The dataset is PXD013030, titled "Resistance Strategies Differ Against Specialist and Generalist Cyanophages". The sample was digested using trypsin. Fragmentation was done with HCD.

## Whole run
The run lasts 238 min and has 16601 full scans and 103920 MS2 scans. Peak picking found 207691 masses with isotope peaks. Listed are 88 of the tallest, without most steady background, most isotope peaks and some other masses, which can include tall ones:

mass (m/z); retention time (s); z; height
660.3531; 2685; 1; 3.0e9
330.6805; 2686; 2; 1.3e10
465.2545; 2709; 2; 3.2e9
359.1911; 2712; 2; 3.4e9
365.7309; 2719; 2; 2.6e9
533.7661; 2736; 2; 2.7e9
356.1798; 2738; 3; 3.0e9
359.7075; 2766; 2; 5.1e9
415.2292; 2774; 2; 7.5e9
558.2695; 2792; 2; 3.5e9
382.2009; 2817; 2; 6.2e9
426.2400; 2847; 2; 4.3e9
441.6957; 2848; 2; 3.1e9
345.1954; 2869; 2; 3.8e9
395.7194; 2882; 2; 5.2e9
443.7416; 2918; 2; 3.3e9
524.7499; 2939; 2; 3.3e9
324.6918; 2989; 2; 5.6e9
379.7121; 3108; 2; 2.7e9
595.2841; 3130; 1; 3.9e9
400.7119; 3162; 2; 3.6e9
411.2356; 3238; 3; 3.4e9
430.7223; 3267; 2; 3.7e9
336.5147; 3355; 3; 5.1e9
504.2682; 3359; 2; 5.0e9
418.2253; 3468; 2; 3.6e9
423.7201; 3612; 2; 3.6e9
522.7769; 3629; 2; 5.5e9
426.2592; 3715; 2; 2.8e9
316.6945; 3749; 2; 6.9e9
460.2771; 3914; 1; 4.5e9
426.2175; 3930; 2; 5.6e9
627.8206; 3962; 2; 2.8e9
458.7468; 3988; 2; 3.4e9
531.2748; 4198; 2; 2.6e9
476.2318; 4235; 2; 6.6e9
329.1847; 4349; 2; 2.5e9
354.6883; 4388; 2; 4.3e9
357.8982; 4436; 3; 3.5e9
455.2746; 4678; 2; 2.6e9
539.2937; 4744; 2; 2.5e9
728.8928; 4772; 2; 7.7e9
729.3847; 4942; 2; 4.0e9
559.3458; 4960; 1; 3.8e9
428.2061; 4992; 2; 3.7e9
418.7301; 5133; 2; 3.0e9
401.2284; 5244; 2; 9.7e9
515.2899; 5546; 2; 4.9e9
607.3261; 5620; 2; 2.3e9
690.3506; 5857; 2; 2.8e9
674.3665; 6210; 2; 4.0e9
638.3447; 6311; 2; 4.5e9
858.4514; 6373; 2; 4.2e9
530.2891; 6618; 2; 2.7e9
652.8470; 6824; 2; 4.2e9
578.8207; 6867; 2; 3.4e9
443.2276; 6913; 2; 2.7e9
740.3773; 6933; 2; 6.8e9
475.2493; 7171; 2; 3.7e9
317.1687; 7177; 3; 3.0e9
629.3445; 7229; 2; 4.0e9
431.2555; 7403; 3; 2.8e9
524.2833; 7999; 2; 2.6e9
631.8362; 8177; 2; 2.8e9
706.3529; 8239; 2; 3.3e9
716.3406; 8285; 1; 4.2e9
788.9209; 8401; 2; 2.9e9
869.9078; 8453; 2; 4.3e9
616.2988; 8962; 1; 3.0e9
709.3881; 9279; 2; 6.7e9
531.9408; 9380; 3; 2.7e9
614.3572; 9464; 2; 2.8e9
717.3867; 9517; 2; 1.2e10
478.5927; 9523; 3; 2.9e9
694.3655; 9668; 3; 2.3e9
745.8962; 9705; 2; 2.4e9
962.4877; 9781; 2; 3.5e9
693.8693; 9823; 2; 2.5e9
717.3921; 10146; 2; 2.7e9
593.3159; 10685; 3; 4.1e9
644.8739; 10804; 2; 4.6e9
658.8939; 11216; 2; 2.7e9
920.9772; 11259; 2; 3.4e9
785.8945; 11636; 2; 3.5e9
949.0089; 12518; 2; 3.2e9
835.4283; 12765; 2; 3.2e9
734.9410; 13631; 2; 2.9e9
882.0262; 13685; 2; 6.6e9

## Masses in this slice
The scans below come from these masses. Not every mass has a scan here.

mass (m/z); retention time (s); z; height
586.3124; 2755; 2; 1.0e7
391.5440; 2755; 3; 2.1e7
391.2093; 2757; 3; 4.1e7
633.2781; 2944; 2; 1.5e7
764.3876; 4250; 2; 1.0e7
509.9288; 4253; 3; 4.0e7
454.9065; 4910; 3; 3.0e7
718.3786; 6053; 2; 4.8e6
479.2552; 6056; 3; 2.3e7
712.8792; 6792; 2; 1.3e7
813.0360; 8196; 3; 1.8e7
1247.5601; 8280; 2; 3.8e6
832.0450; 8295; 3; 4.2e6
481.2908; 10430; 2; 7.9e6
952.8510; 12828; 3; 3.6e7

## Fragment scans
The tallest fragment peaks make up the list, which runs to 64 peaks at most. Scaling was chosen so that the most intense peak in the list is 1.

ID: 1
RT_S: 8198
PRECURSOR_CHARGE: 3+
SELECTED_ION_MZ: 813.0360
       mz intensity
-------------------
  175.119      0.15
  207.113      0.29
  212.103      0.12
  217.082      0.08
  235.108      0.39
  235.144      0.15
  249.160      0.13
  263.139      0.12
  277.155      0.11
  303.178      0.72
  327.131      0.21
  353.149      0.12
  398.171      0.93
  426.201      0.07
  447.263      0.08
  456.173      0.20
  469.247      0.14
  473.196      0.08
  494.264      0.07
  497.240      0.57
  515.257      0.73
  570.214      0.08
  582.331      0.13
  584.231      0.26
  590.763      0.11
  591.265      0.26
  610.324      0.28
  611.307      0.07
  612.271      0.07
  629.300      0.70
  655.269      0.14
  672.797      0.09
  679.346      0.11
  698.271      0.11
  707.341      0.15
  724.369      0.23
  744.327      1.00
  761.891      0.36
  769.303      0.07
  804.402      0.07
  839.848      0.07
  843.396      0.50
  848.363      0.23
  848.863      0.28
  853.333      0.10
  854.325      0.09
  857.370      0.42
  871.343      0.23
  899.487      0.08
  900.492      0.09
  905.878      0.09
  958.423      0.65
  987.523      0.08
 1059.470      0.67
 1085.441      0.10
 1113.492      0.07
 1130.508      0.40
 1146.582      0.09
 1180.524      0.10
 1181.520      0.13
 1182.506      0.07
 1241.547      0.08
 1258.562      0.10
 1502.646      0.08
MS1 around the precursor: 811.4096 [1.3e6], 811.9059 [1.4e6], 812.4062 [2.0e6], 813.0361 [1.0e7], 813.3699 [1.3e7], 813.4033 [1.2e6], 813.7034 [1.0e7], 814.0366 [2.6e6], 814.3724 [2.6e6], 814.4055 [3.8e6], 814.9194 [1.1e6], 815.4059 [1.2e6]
Best hit: AYYVLNPNDEQATDVDNPDQR
ID confidence: 99%
Fragment assignments:
175.12 → y_1
207.11 → a_2
212.10 → internal-NP
217.08 → internal-TD
235.11 → b_2
235.14 → internal-YV-CO
263.14 → internal-YV
303.18 → y_2
327.13 → internal-PND
398.17 → b_3
426.20 → internal-YYV
456.17 → internal-PNDE
469.25 → a_4
497.24 → b_4
515.26 → y_4
582.33 → a_5
584.23 → internal-PNDEQ
610.32 → b_5
612.27 → y_5-NH3
629.30 → y_5
655.27 → internal-PNDEQA
707.34 → b_6-NH3
724.37 → b_6
744.33 → y_6
843.40 → y_7
848.36 → y_15-H2O++
848.86 → y_15-NH3++
857.37 → y_15++
905.88 → y_16-NH3++
958.42 → y_8
1059.47 → y_9
1130.51 → y_10
1241.55 → y_11-NH3
1258.56 → y_11
1502.65 → y_13

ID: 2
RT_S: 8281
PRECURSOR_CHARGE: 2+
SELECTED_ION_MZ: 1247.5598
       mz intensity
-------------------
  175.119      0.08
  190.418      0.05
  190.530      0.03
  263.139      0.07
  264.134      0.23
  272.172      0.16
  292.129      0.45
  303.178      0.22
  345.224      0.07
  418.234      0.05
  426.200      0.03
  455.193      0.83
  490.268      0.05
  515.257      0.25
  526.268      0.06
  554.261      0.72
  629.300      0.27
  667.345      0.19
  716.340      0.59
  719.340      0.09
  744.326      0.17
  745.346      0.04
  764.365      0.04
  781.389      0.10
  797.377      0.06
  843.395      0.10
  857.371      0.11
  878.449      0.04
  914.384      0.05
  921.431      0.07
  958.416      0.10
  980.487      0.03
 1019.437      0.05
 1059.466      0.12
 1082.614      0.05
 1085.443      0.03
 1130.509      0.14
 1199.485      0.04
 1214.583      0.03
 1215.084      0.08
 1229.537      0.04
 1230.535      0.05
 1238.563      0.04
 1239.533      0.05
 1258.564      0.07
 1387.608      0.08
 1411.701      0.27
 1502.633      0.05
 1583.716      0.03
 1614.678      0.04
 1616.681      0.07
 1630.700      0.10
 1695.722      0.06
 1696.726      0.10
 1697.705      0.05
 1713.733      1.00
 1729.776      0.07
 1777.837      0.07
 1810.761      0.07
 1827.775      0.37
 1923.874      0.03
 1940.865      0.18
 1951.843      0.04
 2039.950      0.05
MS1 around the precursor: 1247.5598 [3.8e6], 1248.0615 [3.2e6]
Against scan 1, this peptide measures about 57.02 Da heavier. The peaks in common include that scan's y_6, y_7, y_8, y_9, y_10, y_11, y_13 and y_15++. Shifted by that mass: that scan's b_2 to 292.13, b_3 to 455.19, b_4 to 554.26, b_5 to 667.35, b_6 to 781.39.
Best hit: (cam)-AYYVLNPNDEQATDVDNPDQR
ID confidence: 70%
Alternative assignments: other - 30%
Fragment assignments:
175.12 → y_1
263.14 → internal-YV
264.13 → a_2
292.13 → b_2
303.18 → y_2
426.20 → internal-YYV
455.19 → b_3
490.27 → internal-YVLN
515.26 → y_4
526.27 → a_4
554.26 → b_4
629.30 → y_5
667.35 → b_5
744.33 → y_6
764.37 → b_6-NH3
781.39 → b_6
843.40 → y_7
857.37 → y_15++
878.45 → b_7
914.38 → y_16++
958.42 → y_8
1059.47 → y_9
1130.51 → y_10
1238.56 → prec-H2O++
1258.56 → y_11
1387.61 → y_12
1502.63 → y_13
1616.68 → y_14
1695.72 → y_15-H2O
1696.73 → y_15-H2O 13C
1713.73 → y_15
1810.76 → y_16-NH3
1827.78 → y_16
1940.87 → y_17

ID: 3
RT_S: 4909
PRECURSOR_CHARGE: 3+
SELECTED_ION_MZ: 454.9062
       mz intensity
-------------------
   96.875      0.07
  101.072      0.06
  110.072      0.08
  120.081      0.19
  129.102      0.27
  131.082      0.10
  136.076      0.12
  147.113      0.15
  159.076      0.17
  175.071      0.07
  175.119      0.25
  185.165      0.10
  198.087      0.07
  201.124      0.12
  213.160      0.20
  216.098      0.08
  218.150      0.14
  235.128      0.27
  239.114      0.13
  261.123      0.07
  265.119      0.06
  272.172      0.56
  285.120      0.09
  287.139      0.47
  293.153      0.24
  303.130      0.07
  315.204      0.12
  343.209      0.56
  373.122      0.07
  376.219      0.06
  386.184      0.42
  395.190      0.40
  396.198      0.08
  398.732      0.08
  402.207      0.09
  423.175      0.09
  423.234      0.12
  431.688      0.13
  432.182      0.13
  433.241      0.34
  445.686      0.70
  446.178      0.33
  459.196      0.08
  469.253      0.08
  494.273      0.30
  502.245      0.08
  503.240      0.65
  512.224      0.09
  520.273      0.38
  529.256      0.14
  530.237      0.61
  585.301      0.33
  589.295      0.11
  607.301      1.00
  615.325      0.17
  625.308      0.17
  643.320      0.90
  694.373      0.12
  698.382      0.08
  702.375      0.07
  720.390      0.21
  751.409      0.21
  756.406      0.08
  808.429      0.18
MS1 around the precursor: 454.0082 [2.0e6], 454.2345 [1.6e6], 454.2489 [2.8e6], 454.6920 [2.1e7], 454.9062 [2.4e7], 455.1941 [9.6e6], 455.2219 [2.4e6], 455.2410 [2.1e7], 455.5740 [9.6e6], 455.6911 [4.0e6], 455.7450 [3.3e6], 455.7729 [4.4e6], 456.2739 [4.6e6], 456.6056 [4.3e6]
Best hit: THGYALLSSGGTAK
ID confidence: 99%
Fragment assignments:
110.07 → immonium H
129.10 → y_1-H2O
136.08 → immonium Y
147.11 → y_1
198.09 → internal-GGT-H2O
201.12 → y_2-NH3
216.10 → internal-GGT
218.15 → y_2
239.11 → b_2
303.13 → internal-SGGT
376.22 → y_4
433.24 → y_5
459.20 → b_4
502.25 → a_5
512.22 → b_5-H2O
520.27 → y_6
530.24 → b_5
589.30 → y_7-H2O
607.30 → y_7
615.33 → a_6
625.31 → b_6-H2O
643.32 → b_6
702.38 → y_8-H2O
720.39 → y_8
756.41 → b_7

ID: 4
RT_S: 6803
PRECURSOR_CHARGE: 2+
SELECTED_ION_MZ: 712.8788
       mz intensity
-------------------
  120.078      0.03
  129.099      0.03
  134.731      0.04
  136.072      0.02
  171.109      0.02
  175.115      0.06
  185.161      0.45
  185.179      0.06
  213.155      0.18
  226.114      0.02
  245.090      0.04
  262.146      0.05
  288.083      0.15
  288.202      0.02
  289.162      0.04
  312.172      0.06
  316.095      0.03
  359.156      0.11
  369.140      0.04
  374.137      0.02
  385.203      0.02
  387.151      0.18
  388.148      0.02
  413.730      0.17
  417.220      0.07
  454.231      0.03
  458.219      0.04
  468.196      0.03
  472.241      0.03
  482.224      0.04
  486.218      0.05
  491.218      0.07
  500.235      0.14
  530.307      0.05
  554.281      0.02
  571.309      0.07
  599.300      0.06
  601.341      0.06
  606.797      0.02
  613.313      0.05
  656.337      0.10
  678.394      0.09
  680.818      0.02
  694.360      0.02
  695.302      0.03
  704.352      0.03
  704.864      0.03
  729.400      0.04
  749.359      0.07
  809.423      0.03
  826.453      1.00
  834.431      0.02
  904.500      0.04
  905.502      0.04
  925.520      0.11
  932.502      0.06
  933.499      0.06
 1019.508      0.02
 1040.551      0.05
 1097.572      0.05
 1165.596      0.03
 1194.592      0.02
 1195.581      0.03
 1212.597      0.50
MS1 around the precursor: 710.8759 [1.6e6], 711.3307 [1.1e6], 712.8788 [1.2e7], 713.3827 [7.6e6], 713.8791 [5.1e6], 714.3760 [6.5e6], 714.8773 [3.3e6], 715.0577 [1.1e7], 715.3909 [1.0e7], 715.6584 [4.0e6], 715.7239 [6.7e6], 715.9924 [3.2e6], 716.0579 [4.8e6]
Best hit: IVN(deam)GDVPQALQNR
ID confidence: 99%
Fragment assignments:
288.08 → internal-N(deam)GD
289.16 → y_2
387.15 → internal-VN(deam)GD
413.73 → y_7++
417.22 → y_3
472.24 → a_5
482.22 → b_5-H2O
500.24 → b_5
530.31 → y_4
571.31 → a_6
599.30 → b_6
601.34 → y_5
606.80 → y_11++
656.34 → y_12++
729.40 → y_6
809.42 → y_7-NH3
826.45 → y_7
925.52 → y_8
1040.55 → y_9
1097.57 → y_10
1194.59 → y_11-H2O
1195.58 → y_11-NH3
1212.60 → y_11

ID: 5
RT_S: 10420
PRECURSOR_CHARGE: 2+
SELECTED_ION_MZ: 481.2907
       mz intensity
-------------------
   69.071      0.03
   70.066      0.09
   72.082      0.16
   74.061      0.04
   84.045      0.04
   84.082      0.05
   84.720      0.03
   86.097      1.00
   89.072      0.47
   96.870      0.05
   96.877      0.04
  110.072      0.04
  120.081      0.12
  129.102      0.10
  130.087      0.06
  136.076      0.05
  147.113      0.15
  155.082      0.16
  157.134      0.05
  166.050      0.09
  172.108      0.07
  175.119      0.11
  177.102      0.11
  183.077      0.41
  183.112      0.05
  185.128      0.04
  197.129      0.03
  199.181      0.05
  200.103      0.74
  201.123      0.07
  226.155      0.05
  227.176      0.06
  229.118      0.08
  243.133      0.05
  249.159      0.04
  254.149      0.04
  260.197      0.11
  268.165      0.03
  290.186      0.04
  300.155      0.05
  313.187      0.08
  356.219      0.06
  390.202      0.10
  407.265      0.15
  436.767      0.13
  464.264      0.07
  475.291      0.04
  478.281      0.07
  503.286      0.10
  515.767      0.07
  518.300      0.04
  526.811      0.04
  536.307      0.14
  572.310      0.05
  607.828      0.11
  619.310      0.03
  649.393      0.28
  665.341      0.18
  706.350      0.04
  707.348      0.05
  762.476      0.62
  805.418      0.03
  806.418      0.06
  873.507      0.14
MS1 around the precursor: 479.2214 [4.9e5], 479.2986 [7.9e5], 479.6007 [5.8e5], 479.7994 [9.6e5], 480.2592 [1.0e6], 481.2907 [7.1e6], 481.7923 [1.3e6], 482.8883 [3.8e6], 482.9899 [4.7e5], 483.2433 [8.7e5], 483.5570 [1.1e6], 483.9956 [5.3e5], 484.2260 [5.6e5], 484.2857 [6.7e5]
Best hit: AQLLEFLK
ID confidence: 99%
Fragment assignments:
84.05 → immonium E-H2O
84.08 → immonium K-NH3
86.10 → immonium L/I
120.08 → immonium F
129.10 → y_1-H2O
130.09 → y_1-NH3
147.11 → y_1
172.11 → a_2
183.08 → b_2-NH3
199.18 → internal-LL-CO
200.10 → b_2
227.18 → internal-LL
243.13 → internal-LE
260.20 → y_2
313.19 → b_3
356.22 → internal-LLE
390.20 → internal-LEF
407.27 → y_3
436.77 → y_7-H2O++
503.29 → internal-LLEF
518.30 → y_4-H2O
536.31 → y_4
649.39 → y_5
762.48 → y_6
873.51 → y_7-NH3

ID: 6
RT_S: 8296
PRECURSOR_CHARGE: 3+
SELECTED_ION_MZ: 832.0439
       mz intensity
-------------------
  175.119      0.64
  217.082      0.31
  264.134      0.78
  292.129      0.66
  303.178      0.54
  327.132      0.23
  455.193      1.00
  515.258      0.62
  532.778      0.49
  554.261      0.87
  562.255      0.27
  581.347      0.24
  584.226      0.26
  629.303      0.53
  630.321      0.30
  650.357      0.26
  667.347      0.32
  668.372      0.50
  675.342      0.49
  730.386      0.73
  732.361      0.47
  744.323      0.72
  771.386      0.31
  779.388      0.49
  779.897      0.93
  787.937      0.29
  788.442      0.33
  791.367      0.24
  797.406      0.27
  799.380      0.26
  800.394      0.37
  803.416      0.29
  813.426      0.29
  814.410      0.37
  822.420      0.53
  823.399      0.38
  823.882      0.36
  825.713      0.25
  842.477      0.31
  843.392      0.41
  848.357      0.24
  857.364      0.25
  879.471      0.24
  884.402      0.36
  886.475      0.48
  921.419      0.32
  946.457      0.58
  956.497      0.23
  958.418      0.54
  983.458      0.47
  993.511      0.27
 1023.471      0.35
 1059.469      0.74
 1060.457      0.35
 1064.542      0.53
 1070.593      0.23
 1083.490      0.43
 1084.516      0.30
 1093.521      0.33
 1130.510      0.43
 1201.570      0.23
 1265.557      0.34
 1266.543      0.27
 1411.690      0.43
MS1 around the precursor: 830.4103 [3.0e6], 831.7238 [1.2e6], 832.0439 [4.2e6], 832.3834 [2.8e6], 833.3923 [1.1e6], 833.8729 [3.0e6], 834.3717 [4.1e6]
Relative to scan 1, this peptide measures about 57.02 Da heavier. Recurring here: that scan's y_4, y_5, y_6, y_7, y_8, y_9, y_10 and y_15++. Moved by the same mass: that scan's b_2 to 292.13, b_3 to 455.19, b_4 to 554.26, b_5 to 667.35.
Best hit: (cam)-AYYVLNPNDEQATDVDNPDQR
ID confidence: 70%
Alternative assignments: other - 30%
Fragment assignments:
175.12 → y_1
264.13 → a_2
292.13 → b_2
303.18 → y_2
327.13 → internal-PND
455.19 → b_3
515.26 → y_4
554.26 → b_4
629.30 → y_5
667.35 → b_5
744.32 → y_6
843.39 → y_7
848.36 → y_15-H2O++
857.36 → y_15++
958.42 → y_8
1059.47 → y_9
1130.51 → y_10

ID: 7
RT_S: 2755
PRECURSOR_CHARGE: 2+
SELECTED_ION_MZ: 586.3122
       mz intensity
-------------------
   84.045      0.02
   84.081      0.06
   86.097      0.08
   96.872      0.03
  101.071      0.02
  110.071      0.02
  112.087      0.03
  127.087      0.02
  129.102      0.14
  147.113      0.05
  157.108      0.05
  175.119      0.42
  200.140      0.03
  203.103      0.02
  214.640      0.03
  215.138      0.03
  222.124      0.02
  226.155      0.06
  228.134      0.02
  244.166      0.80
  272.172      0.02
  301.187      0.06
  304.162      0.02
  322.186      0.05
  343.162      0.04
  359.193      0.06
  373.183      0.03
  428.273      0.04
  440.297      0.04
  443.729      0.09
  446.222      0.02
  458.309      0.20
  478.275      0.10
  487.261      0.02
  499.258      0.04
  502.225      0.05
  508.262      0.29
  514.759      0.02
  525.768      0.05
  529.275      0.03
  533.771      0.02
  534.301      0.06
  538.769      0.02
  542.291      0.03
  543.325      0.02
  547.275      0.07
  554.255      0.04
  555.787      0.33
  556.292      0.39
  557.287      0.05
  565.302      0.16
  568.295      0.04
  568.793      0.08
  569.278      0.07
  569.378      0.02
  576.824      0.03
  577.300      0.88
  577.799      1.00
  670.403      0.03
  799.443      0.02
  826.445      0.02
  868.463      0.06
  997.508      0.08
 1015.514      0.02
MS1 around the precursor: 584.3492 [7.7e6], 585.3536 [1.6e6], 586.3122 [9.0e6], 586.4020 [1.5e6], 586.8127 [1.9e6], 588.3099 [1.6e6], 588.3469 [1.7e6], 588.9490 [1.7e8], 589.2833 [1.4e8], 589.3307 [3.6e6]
Best hit: SEREPLRER
ID confidence: 95%
Fragment assignments:
84.05 → immonium E-H2O
86.10 → immonium L/I
112.09 → immonium R-NH3
157.11 → y_1-H2O
175.12 → y_1
304.16 → y_2
373.18 → b_3
478.28 → y_7++
499.26 → b_8++
502.23 → b_4
577.80 → prec-NH3++
670.40 → y_5
799.44 → y_6
868.46 → b_7
997.51 → b_8

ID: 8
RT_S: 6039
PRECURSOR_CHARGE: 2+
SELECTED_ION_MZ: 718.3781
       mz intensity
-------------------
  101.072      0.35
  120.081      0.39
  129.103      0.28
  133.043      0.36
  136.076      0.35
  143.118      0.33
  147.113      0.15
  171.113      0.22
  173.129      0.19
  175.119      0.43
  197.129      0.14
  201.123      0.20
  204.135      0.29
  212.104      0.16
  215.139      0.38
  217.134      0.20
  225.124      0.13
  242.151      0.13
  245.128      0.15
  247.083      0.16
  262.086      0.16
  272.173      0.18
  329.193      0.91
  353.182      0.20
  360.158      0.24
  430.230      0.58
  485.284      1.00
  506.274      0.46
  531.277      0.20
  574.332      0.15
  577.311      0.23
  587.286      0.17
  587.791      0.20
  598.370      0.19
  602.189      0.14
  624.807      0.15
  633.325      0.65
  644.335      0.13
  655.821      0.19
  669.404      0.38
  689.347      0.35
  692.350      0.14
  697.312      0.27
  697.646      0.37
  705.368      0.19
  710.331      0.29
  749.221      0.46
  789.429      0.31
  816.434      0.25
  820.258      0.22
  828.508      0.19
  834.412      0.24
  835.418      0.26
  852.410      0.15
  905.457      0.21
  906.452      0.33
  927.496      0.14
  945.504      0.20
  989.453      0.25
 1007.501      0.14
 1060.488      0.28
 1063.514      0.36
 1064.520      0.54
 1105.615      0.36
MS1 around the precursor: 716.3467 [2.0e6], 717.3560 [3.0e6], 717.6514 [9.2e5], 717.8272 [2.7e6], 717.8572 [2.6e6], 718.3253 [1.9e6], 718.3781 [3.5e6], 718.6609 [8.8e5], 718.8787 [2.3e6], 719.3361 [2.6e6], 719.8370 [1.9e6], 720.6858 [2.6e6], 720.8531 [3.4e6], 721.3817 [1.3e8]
Best hit: GLC(cam)GGYNANIIKR
ID confidence: 90%
Fragment assignments:
133.04 → immonium C(cam)
136.08 → immonium Y
143.12 → a_2
171.11 → b_2
175.12 → y_1
624.81 → y_11-NH3++
633.33 → y_11++
828.51 → y_7
1105.62 → y_10

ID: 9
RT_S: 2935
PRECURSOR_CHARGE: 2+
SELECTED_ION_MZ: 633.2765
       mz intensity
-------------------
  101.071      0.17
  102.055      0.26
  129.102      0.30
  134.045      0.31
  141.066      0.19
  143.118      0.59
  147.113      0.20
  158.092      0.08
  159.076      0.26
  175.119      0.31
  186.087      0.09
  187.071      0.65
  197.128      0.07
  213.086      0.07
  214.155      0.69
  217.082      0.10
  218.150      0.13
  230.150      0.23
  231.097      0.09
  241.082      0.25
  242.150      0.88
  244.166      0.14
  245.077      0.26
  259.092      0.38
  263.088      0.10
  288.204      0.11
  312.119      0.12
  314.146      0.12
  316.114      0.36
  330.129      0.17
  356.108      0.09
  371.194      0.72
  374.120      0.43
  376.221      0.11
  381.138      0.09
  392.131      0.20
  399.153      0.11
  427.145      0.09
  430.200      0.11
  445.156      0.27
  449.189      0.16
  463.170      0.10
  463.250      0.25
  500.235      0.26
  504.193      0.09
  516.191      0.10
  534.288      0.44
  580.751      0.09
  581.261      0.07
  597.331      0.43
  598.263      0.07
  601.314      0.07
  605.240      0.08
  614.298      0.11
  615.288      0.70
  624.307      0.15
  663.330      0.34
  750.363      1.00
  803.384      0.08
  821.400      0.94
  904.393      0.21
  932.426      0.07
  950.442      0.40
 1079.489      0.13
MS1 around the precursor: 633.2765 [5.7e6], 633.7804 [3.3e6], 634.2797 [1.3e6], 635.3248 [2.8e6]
Best hit: ADEEASEASSAAK
ID confidence: 99%
Fragment assignments:
102.06 → immonium E
129.10 → y_1-H2O
147.11 → y_1
159.08 → a_2
187.07 → b_2
218.15 → y_2
312.12 → internal-EEA-H2O
316.11 → b_3
330.13 → internal-EEA
356.11 → internal-DEE-H2O
374.12 → internal-DEE
376.22 → y_4
427.15 → b_4-H2O
445.16 → b_4
463.25 → y_5
516.19 → b_5
534.29 → y_6
663.33 → y_7
750.36 → y_8
803.38 → y_9-H2O
821.40 → y_9
932.43 → y_10-H2O
950.44 → y_10
1079.49 → y_11

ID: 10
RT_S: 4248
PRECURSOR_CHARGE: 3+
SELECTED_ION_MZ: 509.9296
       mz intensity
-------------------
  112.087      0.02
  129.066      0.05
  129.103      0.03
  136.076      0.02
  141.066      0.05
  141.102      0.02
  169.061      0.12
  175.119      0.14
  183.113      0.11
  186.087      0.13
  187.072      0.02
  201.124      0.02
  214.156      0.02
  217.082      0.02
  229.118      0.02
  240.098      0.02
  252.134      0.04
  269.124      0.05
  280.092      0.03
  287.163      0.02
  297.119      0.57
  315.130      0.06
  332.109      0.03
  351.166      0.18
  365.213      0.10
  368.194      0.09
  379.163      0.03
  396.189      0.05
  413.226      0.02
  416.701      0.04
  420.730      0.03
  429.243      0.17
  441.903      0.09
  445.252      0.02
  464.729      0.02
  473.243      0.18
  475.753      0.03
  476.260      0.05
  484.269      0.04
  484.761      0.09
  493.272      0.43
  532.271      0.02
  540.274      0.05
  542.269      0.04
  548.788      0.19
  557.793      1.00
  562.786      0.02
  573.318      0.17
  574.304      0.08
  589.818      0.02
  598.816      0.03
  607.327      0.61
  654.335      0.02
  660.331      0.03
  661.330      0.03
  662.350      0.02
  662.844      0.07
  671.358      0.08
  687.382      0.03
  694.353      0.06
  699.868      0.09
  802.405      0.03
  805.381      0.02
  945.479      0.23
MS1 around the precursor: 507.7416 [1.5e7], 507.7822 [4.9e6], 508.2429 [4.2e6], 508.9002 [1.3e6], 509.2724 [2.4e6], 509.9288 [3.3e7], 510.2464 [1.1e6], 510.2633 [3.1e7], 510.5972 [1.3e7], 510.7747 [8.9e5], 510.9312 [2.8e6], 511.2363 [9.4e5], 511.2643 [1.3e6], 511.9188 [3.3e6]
Best hit: EGQVEQQRPGLMR
ID confidence: 99%
Fragment assignments:
112.09 → immonium R-NH3
169.06 → b_2-H2O
175.12 → y_1
186.09 → internal-GQ
187.07 → b_2
201.12 → internal-VE-CO
229.12 → internal-VE
287.16 → y_5++
297.12 → b_3-H2O
315.13 → b_3
365.21 → y_6++
396.19 → b_4-H2O
413.23 → internal-QQR
420.73 → y_7-NH3++
429.24 → y_7++
476.26 → y_4
484.76 → y_8-NH3++
493.27 → y_8++
542.27 → internal-EQQR
548.79 → y_9-H2O++
557.79 → y_9++
573.32 → y_5
598.82 → y_10-NH3++
607.33 → y_10++
662.35 → y_11-H2O++
662.84 → y_11-NH3++
671.36 → y_11++
699.87 → y_12++

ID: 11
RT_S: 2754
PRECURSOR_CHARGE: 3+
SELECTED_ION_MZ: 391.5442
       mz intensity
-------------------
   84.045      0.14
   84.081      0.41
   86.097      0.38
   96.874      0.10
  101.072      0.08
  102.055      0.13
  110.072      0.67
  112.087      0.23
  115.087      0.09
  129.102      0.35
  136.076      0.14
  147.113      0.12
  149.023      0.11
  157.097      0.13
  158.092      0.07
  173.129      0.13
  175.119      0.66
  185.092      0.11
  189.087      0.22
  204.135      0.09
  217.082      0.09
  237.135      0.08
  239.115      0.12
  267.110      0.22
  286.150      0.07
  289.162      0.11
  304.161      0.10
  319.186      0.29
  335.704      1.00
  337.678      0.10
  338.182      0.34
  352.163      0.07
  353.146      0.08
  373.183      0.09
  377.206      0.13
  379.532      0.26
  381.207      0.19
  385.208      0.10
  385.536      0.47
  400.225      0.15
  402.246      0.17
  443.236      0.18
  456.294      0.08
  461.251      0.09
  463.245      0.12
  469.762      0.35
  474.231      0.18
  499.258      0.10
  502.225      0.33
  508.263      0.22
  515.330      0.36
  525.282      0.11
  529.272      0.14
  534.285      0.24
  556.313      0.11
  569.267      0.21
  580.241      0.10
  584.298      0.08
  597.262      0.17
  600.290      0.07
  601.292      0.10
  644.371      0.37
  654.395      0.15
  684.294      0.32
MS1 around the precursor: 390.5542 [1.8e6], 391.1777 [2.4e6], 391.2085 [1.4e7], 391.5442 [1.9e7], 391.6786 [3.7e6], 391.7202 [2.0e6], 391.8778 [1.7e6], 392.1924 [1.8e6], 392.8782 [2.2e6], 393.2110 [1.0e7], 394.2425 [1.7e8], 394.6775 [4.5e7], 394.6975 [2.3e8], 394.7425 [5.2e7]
Best hit: SEREPLRER isolated at M+1
ID confidence: 95%
Fragment assignments:
84.05 → immonium E-H2O
86.10 → immonium L/I
102.06 → immonium E
112.09 → immonium R-NH3
158.09 → y_1-NH3
175.12 → y_1
189.09 → a_2
217.08 → b_2
286.15 → y_2-H2O
304.16 → y_2
319.19 → y_7+++
335.70 → y_5++
373.18 → b_3
385.21 → prec-H2O+++
385.54 → prec-NH3+++
400.23 → y_6++
443.24 → y_3-NH3
469.76 → y_7-NH3++
474.23 → a_4
499.26 → b_8++
502.23 → b_4
534.29 → y_8-NH3++

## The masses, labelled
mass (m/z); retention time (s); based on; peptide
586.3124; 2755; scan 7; SEREPLRER
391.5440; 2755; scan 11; SEREPLRER isolated at M+1
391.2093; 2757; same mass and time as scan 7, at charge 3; SEREPLRER
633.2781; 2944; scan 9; ADEEASEASSAAK
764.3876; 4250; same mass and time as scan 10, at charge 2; EGQVEQQRPGLMR
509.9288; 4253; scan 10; EGQVEQQRPGLMR
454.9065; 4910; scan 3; THGYALLSSGGTAK
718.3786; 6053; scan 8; GLC(cam)GGYNANIIKR
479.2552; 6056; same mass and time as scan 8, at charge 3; GLC(cam)GGYNANIIKR
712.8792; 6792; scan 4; IVN(deam)GDVPQALQNR
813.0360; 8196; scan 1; AYYVLNPNDEQATDVDNPDQR
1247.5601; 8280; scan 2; (cam)-AYYVLNPNDEQATDVDNPDQR (uncertain)
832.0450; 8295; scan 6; (cam)-AYYVLNPNDEQATDVDNPDQR (uncertain)
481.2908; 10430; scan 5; AQLLEFLK
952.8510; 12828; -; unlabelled